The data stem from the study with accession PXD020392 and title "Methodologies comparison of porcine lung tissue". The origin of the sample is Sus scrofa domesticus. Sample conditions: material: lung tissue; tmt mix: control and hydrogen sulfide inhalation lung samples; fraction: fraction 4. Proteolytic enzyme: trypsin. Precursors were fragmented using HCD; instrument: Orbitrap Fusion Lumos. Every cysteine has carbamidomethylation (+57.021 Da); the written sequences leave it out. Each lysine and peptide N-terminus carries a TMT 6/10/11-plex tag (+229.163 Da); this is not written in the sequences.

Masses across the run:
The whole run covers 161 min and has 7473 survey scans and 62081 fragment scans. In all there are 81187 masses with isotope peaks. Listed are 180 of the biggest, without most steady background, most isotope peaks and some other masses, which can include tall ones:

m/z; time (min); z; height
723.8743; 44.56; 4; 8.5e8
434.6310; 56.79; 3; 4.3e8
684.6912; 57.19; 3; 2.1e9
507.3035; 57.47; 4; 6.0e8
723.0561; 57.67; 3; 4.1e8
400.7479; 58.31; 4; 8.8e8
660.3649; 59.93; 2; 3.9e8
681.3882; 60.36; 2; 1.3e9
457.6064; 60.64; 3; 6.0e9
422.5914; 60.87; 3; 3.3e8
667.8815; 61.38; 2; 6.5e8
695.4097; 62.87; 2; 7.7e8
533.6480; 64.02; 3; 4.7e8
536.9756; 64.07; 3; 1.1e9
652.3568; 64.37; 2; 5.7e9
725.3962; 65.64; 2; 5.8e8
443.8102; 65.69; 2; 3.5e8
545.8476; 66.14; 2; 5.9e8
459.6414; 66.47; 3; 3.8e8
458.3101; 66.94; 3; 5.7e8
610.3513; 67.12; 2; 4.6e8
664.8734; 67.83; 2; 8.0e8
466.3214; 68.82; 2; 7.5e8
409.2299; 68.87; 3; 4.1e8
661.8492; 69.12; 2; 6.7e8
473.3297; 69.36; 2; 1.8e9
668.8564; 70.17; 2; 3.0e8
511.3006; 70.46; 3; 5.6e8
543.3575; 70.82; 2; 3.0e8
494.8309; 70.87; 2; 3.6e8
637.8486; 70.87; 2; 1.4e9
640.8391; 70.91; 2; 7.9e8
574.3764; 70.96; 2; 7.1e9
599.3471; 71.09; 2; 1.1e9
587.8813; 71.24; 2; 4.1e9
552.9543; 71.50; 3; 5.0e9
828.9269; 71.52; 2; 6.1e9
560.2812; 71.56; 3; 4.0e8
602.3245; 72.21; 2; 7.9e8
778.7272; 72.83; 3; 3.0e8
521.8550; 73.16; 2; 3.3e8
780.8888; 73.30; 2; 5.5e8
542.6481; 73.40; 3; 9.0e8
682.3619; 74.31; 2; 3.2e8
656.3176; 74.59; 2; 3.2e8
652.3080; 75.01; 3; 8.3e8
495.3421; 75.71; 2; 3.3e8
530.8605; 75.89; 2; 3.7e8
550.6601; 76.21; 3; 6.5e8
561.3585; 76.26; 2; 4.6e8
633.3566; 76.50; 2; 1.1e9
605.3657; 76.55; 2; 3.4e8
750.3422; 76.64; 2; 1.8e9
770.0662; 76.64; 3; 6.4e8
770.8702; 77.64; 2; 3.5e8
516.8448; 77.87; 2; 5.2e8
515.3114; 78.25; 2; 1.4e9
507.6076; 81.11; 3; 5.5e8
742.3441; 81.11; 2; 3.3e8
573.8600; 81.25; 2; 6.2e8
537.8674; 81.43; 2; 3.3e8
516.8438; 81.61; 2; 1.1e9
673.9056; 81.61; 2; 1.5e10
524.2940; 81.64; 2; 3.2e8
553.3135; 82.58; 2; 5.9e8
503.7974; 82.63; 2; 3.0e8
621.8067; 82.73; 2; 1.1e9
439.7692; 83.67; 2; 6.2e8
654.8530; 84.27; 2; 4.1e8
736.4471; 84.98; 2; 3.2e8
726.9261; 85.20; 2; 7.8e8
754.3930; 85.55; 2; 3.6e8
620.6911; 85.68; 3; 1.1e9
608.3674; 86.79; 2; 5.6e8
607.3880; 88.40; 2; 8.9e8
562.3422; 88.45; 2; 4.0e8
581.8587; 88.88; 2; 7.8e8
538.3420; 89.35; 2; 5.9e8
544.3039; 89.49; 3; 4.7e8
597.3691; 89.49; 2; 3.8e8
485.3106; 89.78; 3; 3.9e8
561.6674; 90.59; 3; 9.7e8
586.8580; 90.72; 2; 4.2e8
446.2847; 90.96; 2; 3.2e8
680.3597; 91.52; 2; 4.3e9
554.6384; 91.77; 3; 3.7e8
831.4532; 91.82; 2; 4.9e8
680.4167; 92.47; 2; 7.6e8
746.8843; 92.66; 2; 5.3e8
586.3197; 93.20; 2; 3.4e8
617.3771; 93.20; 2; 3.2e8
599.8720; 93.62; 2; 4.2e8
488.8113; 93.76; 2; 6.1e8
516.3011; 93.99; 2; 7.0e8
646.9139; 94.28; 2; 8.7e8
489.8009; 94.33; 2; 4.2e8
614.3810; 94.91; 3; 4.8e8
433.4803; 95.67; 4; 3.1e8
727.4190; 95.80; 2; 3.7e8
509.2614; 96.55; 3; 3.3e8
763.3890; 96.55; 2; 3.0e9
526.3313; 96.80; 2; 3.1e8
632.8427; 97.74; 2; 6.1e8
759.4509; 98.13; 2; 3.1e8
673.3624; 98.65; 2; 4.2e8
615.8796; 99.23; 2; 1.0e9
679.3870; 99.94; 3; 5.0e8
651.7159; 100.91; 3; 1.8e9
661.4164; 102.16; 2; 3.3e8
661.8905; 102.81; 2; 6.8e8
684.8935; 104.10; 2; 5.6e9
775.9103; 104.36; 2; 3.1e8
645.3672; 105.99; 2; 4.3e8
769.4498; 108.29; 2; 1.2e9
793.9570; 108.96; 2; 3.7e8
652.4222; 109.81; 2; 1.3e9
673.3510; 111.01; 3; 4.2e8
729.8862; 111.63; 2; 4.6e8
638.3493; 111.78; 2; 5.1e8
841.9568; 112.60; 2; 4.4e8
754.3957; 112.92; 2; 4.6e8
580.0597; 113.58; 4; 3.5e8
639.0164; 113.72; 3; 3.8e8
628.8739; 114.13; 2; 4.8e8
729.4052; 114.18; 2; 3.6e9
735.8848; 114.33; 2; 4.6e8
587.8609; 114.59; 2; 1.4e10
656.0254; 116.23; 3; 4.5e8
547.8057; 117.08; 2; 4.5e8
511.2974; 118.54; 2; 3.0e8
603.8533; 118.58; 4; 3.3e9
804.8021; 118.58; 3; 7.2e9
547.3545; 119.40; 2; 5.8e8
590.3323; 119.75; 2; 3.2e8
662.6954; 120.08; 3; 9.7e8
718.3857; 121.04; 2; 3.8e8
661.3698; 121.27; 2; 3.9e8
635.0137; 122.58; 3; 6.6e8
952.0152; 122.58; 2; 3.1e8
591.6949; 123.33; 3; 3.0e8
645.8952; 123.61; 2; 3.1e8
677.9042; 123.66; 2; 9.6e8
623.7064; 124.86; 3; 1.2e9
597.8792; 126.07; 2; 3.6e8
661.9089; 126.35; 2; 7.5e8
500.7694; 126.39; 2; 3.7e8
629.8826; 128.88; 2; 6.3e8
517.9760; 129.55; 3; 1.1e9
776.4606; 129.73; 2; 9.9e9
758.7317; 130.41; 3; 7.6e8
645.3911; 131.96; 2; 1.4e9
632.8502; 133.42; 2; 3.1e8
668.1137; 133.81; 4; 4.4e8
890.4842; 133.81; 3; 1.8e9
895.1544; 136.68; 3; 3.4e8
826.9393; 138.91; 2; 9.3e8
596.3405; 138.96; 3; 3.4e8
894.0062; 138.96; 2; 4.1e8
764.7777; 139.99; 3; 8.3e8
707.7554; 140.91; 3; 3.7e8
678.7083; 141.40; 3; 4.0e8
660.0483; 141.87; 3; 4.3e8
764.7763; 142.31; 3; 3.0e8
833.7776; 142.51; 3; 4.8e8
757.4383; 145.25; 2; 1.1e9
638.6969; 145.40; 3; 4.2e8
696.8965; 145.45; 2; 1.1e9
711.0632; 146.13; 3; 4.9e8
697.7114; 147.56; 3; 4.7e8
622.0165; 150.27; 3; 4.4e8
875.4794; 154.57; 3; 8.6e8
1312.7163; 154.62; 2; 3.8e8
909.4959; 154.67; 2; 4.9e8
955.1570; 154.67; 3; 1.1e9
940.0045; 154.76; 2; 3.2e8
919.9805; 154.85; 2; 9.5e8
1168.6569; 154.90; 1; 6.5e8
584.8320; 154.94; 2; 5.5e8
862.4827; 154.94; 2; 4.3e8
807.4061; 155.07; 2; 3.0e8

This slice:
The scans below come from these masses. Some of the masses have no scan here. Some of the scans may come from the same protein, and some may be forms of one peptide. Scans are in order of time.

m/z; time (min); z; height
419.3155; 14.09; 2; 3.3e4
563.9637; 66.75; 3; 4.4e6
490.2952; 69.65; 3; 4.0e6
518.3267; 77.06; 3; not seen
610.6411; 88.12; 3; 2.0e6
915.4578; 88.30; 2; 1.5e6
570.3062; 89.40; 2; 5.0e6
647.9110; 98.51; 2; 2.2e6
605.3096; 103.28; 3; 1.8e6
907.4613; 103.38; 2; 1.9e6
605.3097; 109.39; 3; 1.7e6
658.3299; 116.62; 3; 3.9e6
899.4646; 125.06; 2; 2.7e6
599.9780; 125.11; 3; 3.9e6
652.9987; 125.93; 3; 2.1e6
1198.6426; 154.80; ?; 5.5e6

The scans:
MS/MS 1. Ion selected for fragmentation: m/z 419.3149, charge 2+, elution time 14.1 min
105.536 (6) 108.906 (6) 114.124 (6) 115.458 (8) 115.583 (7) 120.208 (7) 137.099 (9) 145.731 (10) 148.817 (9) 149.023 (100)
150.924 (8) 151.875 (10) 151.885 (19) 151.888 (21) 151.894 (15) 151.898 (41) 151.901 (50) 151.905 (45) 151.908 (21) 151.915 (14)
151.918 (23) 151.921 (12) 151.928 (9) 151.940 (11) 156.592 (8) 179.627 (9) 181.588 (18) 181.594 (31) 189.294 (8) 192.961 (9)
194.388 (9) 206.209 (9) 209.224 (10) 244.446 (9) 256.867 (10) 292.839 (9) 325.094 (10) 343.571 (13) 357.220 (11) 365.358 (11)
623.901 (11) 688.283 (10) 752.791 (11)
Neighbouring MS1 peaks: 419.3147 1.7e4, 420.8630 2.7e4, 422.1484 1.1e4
Peptide call: unidentified

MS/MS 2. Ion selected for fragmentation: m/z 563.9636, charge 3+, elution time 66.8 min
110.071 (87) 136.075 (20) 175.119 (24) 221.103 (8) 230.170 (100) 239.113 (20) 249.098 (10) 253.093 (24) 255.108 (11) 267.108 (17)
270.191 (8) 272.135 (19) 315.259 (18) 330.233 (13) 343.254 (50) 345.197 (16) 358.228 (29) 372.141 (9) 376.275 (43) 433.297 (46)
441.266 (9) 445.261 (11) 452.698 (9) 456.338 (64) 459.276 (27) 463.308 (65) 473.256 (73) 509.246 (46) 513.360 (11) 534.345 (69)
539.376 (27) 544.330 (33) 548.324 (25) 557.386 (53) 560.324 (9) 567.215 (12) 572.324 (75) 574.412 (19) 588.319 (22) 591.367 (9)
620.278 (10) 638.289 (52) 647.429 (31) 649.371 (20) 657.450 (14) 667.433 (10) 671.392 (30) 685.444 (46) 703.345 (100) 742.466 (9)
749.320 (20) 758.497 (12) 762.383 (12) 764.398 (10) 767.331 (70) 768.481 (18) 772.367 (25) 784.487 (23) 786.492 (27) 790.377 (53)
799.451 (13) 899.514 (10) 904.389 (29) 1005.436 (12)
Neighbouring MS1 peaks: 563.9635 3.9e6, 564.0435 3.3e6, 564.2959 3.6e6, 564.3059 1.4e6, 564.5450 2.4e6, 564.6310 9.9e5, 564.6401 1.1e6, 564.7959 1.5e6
Peptide call: LLTQTHEEGYNR
Match confidence: 99%
From: Macrophage-expressed gene 1 protein (A0A8D0Q700)
Ion assignments:
110.071	Imm-H
136.075	Imm-Y
175.119	y1+
230.170	intact tag
272.135	y2-NH3+
315.259	a1+
343.254	b1+
452.698	y7++
456.338	b2+
509.246	y4+
539.376	b3-H2O+
557.386	b3+
620.278	y5-H2O+
638.289	y5+
657.450	a4+
667.433	b4-H2O+
685.444	b4+
749.320	y6-H2O+
758.497	a5+
767.331	y6+
768.481	b5-H2O+
786.492	b5+
904.389	y7+
1005.436	y8+
Likely co-fragmented peptide: QTEDSLANEHDHLASK (4+, m/z 564.04): y1+ 376.275, b2+ 459.276, y2+ 463.308, y3+ 534.345, b3+ 588.319, y4+ 647.429, b4+ 703.345, y5+ 784.487, b5+ 790.377, y6+ 899.514

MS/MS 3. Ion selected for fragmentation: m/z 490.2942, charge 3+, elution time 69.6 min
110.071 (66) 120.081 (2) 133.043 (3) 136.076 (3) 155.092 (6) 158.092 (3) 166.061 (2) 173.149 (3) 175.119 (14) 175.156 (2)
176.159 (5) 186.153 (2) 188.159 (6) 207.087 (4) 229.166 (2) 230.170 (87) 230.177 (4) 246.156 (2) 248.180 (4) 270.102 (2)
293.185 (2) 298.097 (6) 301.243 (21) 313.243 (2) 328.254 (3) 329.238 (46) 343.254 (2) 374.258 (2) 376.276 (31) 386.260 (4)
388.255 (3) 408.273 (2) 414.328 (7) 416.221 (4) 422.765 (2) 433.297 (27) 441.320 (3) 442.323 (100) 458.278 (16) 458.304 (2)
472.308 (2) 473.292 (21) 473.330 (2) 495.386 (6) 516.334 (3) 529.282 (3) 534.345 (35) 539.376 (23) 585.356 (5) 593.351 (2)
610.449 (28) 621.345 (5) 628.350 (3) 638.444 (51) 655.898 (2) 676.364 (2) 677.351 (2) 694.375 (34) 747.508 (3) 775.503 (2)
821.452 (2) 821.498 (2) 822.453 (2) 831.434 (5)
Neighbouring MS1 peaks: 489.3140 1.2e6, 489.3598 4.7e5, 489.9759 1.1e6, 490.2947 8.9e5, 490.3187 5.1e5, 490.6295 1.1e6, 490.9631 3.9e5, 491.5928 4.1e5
Peptide call: VLPVHCTGK
Match confidence: 99%
From: Sodium/potassium-transporting ATPase subunit beta-1 (ATP1B1, P05027)
Ion assignments:
110.071	Imm-H
133.043	Imm-C(cam)
230.170	intact tag
270.102	HC-CO internal
298.097	HC internal
301.243	a1+
329.238	b1+
376.276	y1+
388.255	b5++
414.328	a2+
416.221	y5++
433.297	y2+
442.323	b2+
516.334	y3-H2O+
534.345	y3+
539.376	b3+
610.449	a4+
638.444	b4+
676.364	y4-H2O+
677.351	y4-NH3+
694.375	y4+
747.508	a5+
775.503	b5+
831.434	y5+

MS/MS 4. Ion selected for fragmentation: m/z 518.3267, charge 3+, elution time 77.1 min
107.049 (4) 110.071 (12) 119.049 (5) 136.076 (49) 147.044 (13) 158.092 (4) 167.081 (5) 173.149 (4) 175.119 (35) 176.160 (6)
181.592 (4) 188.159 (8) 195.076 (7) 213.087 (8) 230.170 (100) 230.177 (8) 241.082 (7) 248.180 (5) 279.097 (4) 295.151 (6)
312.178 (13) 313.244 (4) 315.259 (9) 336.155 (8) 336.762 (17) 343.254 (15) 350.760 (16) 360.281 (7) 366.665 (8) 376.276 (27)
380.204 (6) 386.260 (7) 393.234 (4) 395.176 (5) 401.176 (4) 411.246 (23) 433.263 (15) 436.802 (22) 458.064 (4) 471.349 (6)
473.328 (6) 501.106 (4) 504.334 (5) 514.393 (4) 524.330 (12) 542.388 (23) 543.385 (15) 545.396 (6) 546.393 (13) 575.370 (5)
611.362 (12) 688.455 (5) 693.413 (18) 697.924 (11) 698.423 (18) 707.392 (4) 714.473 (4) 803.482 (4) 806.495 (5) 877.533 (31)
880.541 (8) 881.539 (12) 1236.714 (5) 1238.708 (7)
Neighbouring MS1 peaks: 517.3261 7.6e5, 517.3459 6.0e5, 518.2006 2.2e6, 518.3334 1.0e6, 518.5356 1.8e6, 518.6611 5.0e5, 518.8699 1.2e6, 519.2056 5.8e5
Peptide call: YKDLAQK
Match confidence: 99%
From: Sodium/potassium-transporting ATPase subunit beta-1 (ATP1B1, P05027)
Ion assignments:
136.076	Imm-Y
230.170	intact tag
376.276	y1+
393.234	b1+
433.263	b3++
504.334	y2+
575.370	y3+
688.455	y4+
803.482	y5+

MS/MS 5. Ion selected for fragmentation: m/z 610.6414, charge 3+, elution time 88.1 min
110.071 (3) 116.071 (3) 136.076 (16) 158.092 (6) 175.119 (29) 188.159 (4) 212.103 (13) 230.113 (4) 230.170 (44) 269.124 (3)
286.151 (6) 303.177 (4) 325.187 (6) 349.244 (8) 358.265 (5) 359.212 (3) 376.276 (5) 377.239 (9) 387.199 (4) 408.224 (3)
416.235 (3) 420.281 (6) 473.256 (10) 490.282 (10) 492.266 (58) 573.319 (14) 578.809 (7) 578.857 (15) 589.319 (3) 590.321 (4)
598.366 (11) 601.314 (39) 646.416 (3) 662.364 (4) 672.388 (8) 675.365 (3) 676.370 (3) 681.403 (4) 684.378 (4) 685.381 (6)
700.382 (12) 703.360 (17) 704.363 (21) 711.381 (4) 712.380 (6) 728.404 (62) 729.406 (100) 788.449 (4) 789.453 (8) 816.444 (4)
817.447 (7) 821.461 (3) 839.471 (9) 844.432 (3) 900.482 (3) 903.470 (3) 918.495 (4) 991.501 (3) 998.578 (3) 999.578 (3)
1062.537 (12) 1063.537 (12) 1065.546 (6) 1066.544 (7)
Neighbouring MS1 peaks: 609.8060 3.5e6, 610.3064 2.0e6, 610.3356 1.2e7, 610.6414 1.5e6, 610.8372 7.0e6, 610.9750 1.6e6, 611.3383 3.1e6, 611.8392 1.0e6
Peptide call: EGGQVYGTM[Oxidation]GGM[Oxidation]LIR
Match confidence: 99%
From: Proteasome subunit beta (PSMB9, A0A8D0M8D0)
Ion assignments:
136.076	Imm-Y
158.092	y1-NH3+
175.119	y1+
230.170	intact tag
303.177	y5++
359.212	b1+
416.235	b2+
473.256	b3+
573.319	a4+
598.366	y6-CH4SO+
601.314	b4+
662.364	y6+
672.388	a5+
700.382	b5+
903.470	y9-CH4SO+
Likely co-fragmented peptide: FDPNLTQR (2+, m/z 610.34): b2+ 492.266, b3+ 589.319, b4+ 703.360, y6+ 728.404, b5+ 816.444

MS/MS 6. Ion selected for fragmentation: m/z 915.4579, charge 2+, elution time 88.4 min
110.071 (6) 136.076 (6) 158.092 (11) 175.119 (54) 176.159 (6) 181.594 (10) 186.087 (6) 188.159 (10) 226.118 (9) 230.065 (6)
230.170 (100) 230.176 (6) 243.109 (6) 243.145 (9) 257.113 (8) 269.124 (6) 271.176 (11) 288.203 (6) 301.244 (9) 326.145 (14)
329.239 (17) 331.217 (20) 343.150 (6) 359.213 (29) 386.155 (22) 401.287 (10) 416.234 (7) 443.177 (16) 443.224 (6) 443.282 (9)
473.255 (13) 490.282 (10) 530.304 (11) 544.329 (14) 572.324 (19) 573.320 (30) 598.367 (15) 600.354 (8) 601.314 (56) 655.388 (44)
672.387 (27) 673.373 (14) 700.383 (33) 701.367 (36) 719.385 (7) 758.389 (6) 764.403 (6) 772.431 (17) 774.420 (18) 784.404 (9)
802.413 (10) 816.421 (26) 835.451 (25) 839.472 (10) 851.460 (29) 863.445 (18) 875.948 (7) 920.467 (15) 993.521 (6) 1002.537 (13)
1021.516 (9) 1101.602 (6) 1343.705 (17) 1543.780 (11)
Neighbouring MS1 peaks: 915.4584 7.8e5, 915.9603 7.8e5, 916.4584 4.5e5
Same neutral mass as scan 5, in a different charge state and at about the same time. The peaks in common include scan 5's b1+, b2+, b3+, b4+, b5+ and y1+.
Peptide call: EGGQVYGTM[Oxidation]GGM[Oxidation]LIR
Match confidence: 99%
From: Proteasome subunit beta (PSMB9, A0A8D0M8D0)
Ion assignments:
136.076	Imm-Y
158.092	y1-NH3+
175.119	y1+
230.170	intact tag
243.109	GGQ internal
271.176	y2-NH3+
288.203	y2+
331.217	a1+
359.213	b1+
401.287	y3+
416.234	b2+
473.255	b3+
573.320	a4+
598.367	y6-CH4SO+
601.314	b4+
672.387	a5+
700.383	b5+
835.451	a6+
863.445	b6+
920.467	b7+
993.521	a8+
1021.516	b8+

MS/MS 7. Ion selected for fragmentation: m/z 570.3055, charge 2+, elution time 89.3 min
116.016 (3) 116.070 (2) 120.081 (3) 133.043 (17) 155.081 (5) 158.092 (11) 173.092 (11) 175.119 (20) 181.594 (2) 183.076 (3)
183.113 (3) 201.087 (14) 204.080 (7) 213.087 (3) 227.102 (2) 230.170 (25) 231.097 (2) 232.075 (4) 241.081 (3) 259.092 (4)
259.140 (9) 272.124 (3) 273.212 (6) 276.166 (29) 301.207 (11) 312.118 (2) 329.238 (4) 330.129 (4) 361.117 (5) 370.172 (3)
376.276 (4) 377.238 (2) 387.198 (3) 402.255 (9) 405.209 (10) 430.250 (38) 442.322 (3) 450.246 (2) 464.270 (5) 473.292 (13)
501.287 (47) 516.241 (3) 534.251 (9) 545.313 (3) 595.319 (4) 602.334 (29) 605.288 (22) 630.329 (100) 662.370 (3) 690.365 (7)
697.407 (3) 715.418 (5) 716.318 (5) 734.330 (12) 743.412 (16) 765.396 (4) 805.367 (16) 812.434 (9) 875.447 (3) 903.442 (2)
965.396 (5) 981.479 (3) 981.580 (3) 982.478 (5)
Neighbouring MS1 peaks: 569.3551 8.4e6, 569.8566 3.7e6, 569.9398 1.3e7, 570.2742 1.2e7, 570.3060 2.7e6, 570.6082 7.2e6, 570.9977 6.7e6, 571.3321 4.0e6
Peptide call: FSPEFQR
Match confidence: 35%
From: Macrophage-expressed gene 1 protein (A0A8D0Q700), if the peptide is right
Ion assignments:
120.081	Imm-F
158.092	y1-NH3+
175.119	y1+
230.170	intact tag
377.238	b1+
450.246	y3+
464.270	b2+
662.370	a4+
690.365	b4+
Likely co-fragmented peptide: AEAELCAEAEETR (3+, m/z 569.94): y2+ 276.166, y3+ 405.209, b2+ 430.250, b3+ 501.287, y4+ 534.251, y5+ 605.288, b4+ 630.329, y6+ 734.330, b5+ 743.412, y7+ 805.367, b6+ 903.442, y8+ 965.396

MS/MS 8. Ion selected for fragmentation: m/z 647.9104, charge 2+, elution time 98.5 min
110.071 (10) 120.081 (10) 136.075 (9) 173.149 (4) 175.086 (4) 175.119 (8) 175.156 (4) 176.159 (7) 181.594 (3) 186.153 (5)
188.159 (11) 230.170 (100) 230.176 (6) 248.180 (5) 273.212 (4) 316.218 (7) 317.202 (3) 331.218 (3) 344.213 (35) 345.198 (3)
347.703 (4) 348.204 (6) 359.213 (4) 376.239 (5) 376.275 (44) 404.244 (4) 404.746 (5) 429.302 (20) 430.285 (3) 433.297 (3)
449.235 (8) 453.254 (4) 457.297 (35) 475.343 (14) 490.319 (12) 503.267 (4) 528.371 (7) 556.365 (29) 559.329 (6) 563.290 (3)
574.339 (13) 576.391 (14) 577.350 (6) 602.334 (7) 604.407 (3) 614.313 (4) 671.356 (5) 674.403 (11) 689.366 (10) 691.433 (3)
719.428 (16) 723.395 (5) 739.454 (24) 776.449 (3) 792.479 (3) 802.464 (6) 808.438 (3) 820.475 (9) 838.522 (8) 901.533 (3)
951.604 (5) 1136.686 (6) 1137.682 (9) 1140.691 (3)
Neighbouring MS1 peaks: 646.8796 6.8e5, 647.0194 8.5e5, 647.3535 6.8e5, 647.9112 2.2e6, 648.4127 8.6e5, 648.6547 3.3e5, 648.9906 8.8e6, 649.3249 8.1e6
Peptide call: NLVYTVK
Match confidence: 99%
From: Macrophage-expressed gene 1 protein (A0A8D0Q700)
Ion assignments:
136.075	Imm-Y
230.170	intact tag
316.218	a1+
344.213	b1+
376.275	y1+
429.302	a2+
457.297	b2+
475.343	y2+
528.371	a3+
556.365	b3+
576.391	y3+
691.433	a4+
719.428	b4+
739.454	y4+
792.479	a5+
802.464	b5-H2O+
820.475	b5+
838.522	y5+
901.533	b6-H2O+
951.604	y6+

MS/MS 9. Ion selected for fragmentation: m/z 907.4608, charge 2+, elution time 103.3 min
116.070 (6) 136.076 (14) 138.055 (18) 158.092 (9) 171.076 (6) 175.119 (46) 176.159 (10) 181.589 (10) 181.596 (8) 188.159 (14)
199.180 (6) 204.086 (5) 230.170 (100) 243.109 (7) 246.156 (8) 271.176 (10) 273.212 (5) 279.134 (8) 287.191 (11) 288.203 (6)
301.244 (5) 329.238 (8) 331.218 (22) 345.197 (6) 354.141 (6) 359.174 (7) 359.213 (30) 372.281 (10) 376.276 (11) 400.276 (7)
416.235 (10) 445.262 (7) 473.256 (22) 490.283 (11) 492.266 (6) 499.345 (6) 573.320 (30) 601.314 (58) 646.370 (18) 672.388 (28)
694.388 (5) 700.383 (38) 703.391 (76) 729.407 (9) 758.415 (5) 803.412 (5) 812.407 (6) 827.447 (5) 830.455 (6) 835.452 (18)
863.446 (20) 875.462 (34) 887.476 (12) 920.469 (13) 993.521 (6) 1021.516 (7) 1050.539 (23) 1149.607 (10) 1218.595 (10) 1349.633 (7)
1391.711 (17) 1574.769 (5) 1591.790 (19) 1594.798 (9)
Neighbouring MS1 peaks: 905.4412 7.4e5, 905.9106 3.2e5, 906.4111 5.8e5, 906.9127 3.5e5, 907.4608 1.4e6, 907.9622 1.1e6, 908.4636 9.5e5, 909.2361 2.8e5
Compared with scan 6, this peptide measures about 15.99 Da lighter. Shared peaks include scan 6's b3+, b4+, b5+, b6+, b7+, b8+, y1+ and y2+.
Peptide call: EGGQVYGTM[Oxidation]GGMLIR
Match confidence: 95%
From: Proteasome subunit beta (PSMB9, A0A8D0M8D0)
Ion assignments:
136.076	Imm-Y
158.092	y1-NH3+
175.119	y1+
230.170	intact tag
243.109	GGQ internal
271.176	y2-NH3+
288.203	y2+
331.218	a1+
359.174	GGML internal
359.213	b1+
416.235	b2+
445.262	a3+
473.256	b3+
573.320	a4+
601.314	b4+
646.370	y6+
672.388	a5+
700.383	b5+
729.407	y7-CH4SO+
830.455	y8-CH4SO+
835.452	a6+
863.446	b6+
875.462	parent-CH4SO++
887.476	y9-CH4SO+
920.469	b7+
993.521	a8+
1021.516	b8+
1050.539	y10-CH4SO+
1149.607	y11-CH4SO+
1218.595	b11-CH4SO+
1349.633	b12-CH4SO+
1391.711	y14-CH4SO+

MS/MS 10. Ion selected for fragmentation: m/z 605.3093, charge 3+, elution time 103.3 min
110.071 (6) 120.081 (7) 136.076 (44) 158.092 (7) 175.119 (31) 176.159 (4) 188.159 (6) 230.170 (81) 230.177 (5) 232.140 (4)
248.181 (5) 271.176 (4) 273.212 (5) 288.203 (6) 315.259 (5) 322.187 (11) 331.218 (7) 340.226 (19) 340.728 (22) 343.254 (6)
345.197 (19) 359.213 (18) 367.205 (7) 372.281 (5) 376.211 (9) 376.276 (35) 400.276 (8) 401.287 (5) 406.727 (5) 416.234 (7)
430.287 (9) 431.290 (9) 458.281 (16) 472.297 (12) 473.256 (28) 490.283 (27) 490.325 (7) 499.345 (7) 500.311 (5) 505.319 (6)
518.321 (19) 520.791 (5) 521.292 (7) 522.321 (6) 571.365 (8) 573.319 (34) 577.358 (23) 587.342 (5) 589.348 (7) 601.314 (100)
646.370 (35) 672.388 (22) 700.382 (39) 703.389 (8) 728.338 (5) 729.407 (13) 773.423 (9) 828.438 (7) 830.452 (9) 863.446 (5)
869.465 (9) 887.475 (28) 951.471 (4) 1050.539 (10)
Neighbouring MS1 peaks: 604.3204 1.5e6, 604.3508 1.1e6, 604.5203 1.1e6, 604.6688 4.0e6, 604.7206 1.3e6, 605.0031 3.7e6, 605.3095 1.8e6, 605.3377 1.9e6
Same neutral mass as scan 9, in a different charge state and at about the same time. The peaks in common include that scan's b2+, b3+, b4+, b5+, b6+, y1+, y2+ and y6+.
Peptide call: EGGQVYGTM[Oxidation]GGMLIR
Match confidence: 99%
From: Proteasome subunit beta (PSMB9, A0A8D0M8D0)
Ion assignments:
136.076	Imm-Y
158.092	y1-NH3+
175.119	y1+
230.170	intact tag
271.176	y2-NH3+
288.203	y2+
331.218	a1+
359.213	b1+
401.287	y3+
416.234	b2+
473.256	b3+
573.319	a4+
589.348	y5+
601.314	b4+
646.370	y6+
672.388	a5+
700.382	b5+
729.407	y7-CH4SO+
830.452	y8-CH4SO+
863.446	b6+
887.475	y9-CH4SO+
951.471	y9+
1050.539	y10-CH4SO+

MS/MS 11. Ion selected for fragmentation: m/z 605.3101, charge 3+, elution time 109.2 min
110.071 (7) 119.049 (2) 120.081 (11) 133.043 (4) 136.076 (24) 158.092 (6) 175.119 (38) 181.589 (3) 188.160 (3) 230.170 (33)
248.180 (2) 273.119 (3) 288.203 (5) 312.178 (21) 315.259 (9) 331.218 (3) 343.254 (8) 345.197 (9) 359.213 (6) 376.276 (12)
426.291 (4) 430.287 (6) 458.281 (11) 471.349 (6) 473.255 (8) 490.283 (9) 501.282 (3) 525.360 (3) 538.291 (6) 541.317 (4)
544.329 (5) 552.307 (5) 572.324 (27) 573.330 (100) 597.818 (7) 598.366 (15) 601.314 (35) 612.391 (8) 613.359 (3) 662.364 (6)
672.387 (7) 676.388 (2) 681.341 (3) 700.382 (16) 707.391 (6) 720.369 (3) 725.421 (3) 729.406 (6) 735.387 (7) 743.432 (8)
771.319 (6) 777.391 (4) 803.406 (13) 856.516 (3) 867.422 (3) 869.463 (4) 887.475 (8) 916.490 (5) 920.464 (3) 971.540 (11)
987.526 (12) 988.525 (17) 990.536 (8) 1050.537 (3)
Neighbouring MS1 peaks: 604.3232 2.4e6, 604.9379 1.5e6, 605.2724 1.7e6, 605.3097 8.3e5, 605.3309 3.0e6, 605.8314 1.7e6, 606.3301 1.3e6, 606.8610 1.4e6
Same neutral mass as scan 9, at another charge, but 6 min later. A modification may sit on another residue here, which would move the fragments between the two sites. Shared peaks include that scan's b1+, b3+, b4+, b5+, b7+, y1+ and y2+.
Peptide call: EGGQVYGTMGGM[Oxidation]LIR
Match confidence: 90%
Runners-up: EGGQVYGTM[Oxidation]GGMLIR (10%)
Same sequence; the site is what is uncertain.
From: Proteasome subunit beta (PSMB9, A0A8D0M8D0)
Ion assignments (top candidate):
136.076	Imm-Y
158.092	y1-NH3+
175.119	y1+
230.170	intact tag
288.203	y2+
331.218	a1+
359.213	b1+
473.255	b3+
598.366	y6-CH4SO+
601.314	b4+
662.364	y6+
672.387	a5+
700.382	b5+
729.406	y7-CH4SO+
887.475	y9-CH4SO+
920.464	b7+
1050.537	y10-CH4SO+

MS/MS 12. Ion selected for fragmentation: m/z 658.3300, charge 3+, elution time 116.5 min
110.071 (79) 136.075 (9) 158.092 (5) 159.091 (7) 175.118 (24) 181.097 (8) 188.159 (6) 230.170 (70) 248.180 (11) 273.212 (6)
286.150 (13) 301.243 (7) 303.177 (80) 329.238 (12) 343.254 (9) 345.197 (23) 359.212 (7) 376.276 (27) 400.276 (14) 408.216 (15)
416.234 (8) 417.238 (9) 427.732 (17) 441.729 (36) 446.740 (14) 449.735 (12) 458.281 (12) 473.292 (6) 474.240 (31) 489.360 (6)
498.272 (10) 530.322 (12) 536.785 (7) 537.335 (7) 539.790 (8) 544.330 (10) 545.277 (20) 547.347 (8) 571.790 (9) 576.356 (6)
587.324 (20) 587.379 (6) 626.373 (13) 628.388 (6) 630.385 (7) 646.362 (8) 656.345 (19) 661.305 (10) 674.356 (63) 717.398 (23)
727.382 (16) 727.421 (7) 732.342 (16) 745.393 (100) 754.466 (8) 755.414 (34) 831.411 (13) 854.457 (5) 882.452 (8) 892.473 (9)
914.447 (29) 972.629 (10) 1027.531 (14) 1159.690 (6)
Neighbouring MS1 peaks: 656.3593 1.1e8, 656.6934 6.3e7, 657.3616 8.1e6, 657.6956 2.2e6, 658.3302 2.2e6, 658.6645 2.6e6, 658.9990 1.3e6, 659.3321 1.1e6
Peptide call: EDLSAHLM[Oxidation]VAGWDQR
Match confidence: 99%
From: Proteasome subunit beta (PSMB9, A0A8D0M8D0)
Ion assignments:
110.071	Imm-H
158.092	y1-NH3+
159.091	Imm-W
175.118	y1+
230.170	intact tag
286.150	y2-NH3+
303.177	y2+
359.212	b1+
441.729	b6++
474.240	b2+
498.272	b7++
571.790	b8++
587.324	b3+
646.362	a4+
656.345	b4-H2O+
661.305	y5+
674.356	b4+
717.398	a5+
727.382	b5-H2O+
732.342	y6+
745.393	b5+
831.411	y7+
854.457	a6+
882.452	b6+
914.447	y8-CH4SO+
1027.531	y9-CH4SO+

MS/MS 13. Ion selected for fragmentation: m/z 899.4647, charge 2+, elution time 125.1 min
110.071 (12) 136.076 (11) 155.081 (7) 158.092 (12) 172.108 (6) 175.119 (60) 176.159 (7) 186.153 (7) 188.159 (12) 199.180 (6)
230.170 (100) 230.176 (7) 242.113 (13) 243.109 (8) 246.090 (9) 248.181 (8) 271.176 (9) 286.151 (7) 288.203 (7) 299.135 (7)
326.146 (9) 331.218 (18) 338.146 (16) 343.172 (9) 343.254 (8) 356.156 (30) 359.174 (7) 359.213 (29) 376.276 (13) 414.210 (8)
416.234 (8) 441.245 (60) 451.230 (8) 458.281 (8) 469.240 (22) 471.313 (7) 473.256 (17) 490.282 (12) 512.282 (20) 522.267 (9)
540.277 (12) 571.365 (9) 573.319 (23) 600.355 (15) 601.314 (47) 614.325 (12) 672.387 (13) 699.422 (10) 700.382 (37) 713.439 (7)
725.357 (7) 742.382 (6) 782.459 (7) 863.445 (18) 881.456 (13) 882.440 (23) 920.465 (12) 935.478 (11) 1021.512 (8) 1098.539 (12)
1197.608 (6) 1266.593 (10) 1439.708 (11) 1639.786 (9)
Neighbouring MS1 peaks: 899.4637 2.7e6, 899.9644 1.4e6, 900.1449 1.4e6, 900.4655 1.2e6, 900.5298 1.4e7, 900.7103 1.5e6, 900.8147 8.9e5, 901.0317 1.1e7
Relative to scan 10, this peptide measures about 15.99 Da lighter. The peaks in common include scan 10's b1+, b2+, b3+, b4+, b5+, b6+, y1+ and y2+. Moved by the same mass: that scan's y9+ to 935.478.
Peptide call: EGGQVYGTMGGMLIR
Match confidence: 99%
From: Proteasome subunit beta (PSMB9, A0A8D0M8D0)
Ion assignments:
136.076	Imm-Y
158.092	y1-NH3+
175.119	y1+
230.170	intact tag
243.109	GGQ internal
246.090	MGG internal
271.176	y2-NH3+
288.203	y2+
331.218	a1+
359.174	GGML internal
359.213	b1+
416.234	b2+
473.256	b3+
573.319	a4+
601.314	b4+
672.387	a5+
700.382	b5+
863.445	b6+
920.465	b7+
935.478	y9+
1021.512	b8+
1098.539	y10+
1197.608	y11+
1266.593	b11+
1439.708	y14+

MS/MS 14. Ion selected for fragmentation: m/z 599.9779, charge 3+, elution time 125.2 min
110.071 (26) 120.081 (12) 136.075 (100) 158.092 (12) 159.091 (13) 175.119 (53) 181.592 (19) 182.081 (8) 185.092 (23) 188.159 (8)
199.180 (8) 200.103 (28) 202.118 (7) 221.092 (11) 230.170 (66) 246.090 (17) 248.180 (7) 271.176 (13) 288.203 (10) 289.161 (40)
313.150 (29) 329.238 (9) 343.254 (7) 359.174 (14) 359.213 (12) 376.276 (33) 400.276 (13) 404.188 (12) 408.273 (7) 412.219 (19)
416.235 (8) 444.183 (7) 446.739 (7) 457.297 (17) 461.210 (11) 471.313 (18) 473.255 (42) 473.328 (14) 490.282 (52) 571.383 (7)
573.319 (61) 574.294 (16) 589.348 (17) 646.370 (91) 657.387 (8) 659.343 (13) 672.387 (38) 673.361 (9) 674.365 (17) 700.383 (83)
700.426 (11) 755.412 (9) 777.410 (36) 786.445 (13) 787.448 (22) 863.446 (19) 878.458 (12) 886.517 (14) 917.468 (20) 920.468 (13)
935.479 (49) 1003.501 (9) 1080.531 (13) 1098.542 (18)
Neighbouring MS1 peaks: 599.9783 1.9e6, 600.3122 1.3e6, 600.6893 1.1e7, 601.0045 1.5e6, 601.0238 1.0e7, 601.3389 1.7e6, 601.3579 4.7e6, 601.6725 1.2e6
Same neutral mass as scan 13, in a different charge state and at about the same time. The peaks in common include scan 13's b3+, b5+, b6+, b7+, y1+, y2+, y9+ and y10+.
Peptide call: EGGQVYGTMGGMLIR
Match confidence: 99%
From: Proteasome subunit beta (PSMB9, A0A8D0M8D0)
Ion assignments:
136.075	Imm-Y
158.092	y1-NH3+
175.119	y1+
221.092	YG internal
230.170	intact tag
246.090	MGG internal
271.176	y2-NH3+
288.203	y2+
359.174	GGML internal
359.213	b1+
416.235	b2+
473.255	b3+
589.348	y5+
646.370	y6+
672.387	a5+
700.383	b5+
777.410	y7+
863.446	b6+
878.458	y8+
917.468	y9-H2O+
920.468	b7+
935.479	y9+
1003.501	b8-H2O+
1080.531	y10-H2O+
1098.542	y10+

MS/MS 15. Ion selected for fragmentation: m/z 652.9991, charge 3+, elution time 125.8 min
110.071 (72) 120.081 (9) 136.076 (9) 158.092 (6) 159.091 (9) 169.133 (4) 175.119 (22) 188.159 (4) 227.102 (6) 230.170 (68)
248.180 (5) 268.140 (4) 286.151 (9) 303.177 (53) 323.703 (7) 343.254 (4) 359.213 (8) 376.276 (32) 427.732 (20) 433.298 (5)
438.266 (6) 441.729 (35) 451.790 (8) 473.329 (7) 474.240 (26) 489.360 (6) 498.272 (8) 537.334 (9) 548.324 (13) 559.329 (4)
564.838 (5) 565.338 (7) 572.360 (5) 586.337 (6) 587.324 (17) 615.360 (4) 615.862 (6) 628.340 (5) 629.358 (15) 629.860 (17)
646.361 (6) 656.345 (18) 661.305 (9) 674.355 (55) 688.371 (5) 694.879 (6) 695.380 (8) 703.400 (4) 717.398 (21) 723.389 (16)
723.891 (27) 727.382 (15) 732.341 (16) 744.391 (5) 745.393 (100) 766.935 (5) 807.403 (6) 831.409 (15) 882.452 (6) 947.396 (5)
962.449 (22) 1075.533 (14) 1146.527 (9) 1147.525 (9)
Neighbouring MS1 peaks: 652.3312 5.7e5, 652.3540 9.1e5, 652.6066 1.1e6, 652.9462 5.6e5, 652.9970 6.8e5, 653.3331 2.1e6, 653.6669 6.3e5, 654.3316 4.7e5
Relative to scan 12, the neutral mass is about 15.99 Da lighter. Shared peaks include scan 12's b6+, b6++, b7++, y1+, y2+, y5+, y6+ and y7+.
Peptide call: EDLSAHLMVAGWDQR
Match confidence: 99%
From: Proteasome subunit beta (PSMB9, A0A8D0M8D0)
Ion assignments:
110.071	Imm-H
158.092	y1-NH3+
159.091	Imm-W
175.119	y1+
230.170	intact tag
286.151	y2-NH3+
303.177	y2+
359.213	b1+
441.729	b6++
474.240	b2+
498.272	b7++
559.329	a3+
587.324	b3+
646.361	a4+
656.345	b4-H2O+
661.305	y5+
674.355	b4+
717.398	a5+
727.382	b5-H2O+
732.341	y6+
745.393	b5+
831.409	y7+
882.452	b6+
962.449	y8+
1075.533	y9+

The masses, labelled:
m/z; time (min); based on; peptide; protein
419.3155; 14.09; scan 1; unlabelled; -
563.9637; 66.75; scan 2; LLTQTHEEGYNR; Macrophage-expressed gene 1 protein (A0A8D0Q700)
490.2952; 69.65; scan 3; VLPVHCTGK; ATP1B1
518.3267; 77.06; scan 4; YKDLAQK; ATP1B1
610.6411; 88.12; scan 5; EGGQVYGTM[Oxidation]GGM[Oxidation]LIR; PSMB9
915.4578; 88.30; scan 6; EGGQVYGTM[Oxidation]GGM[Oxidation]LIR; PSMB9
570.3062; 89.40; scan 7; FSPEFQR (only a guess); Macrophage-expressed gene 1 protein (A0A8D0Q700), if the peptide is right
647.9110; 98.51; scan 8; NLVYTVK; Macrophage-expressed gene 1 protein (A0A8D0Q700)
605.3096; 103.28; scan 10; EGGQVYGTM[Oxidation]GGMLIR; PSMB9
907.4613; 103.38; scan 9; EGGQVYGTM[Oxidation]GGMLIR; PSMB9
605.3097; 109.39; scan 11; EGGQVYGTMGGM[Oxidation]LIR (site uncertain); PSMB9
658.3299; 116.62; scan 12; EDLSAHLM[Oxidation]VAGWDQR; PSMB9
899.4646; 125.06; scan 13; EGGQVYGTMGGMLIR; PSMB9
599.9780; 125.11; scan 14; EGGQVYGTMGGMLIR; PSMB9
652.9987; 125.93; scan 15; EDLSAHLMVAGWDQR; PSMB9
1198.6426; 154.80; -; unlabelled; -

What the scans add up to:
- Scans 2 and 8: 2 peptides of Macrophage-expressed gene 1 protein (A0A8D0Q700). These scans cover residues 154-160 and 421-432 of its 717 residues. Scan 7 may belong here too.
- Scans 3 and 4: 2 peptides of Sodium/potassium-transporting ATPase subunit beta-1 (ATP1B1, P05027). These scans cover residues 112-118 and 208-216 of its 303 residues.
- Scans 5, 6, 9, 10, 11, 12, 13, 14 and 15: 2 peptides of Proteasome subunit beta (PSMB9, A0A8D0M8D0). These scans cover residues 112-141 of its 219 residues.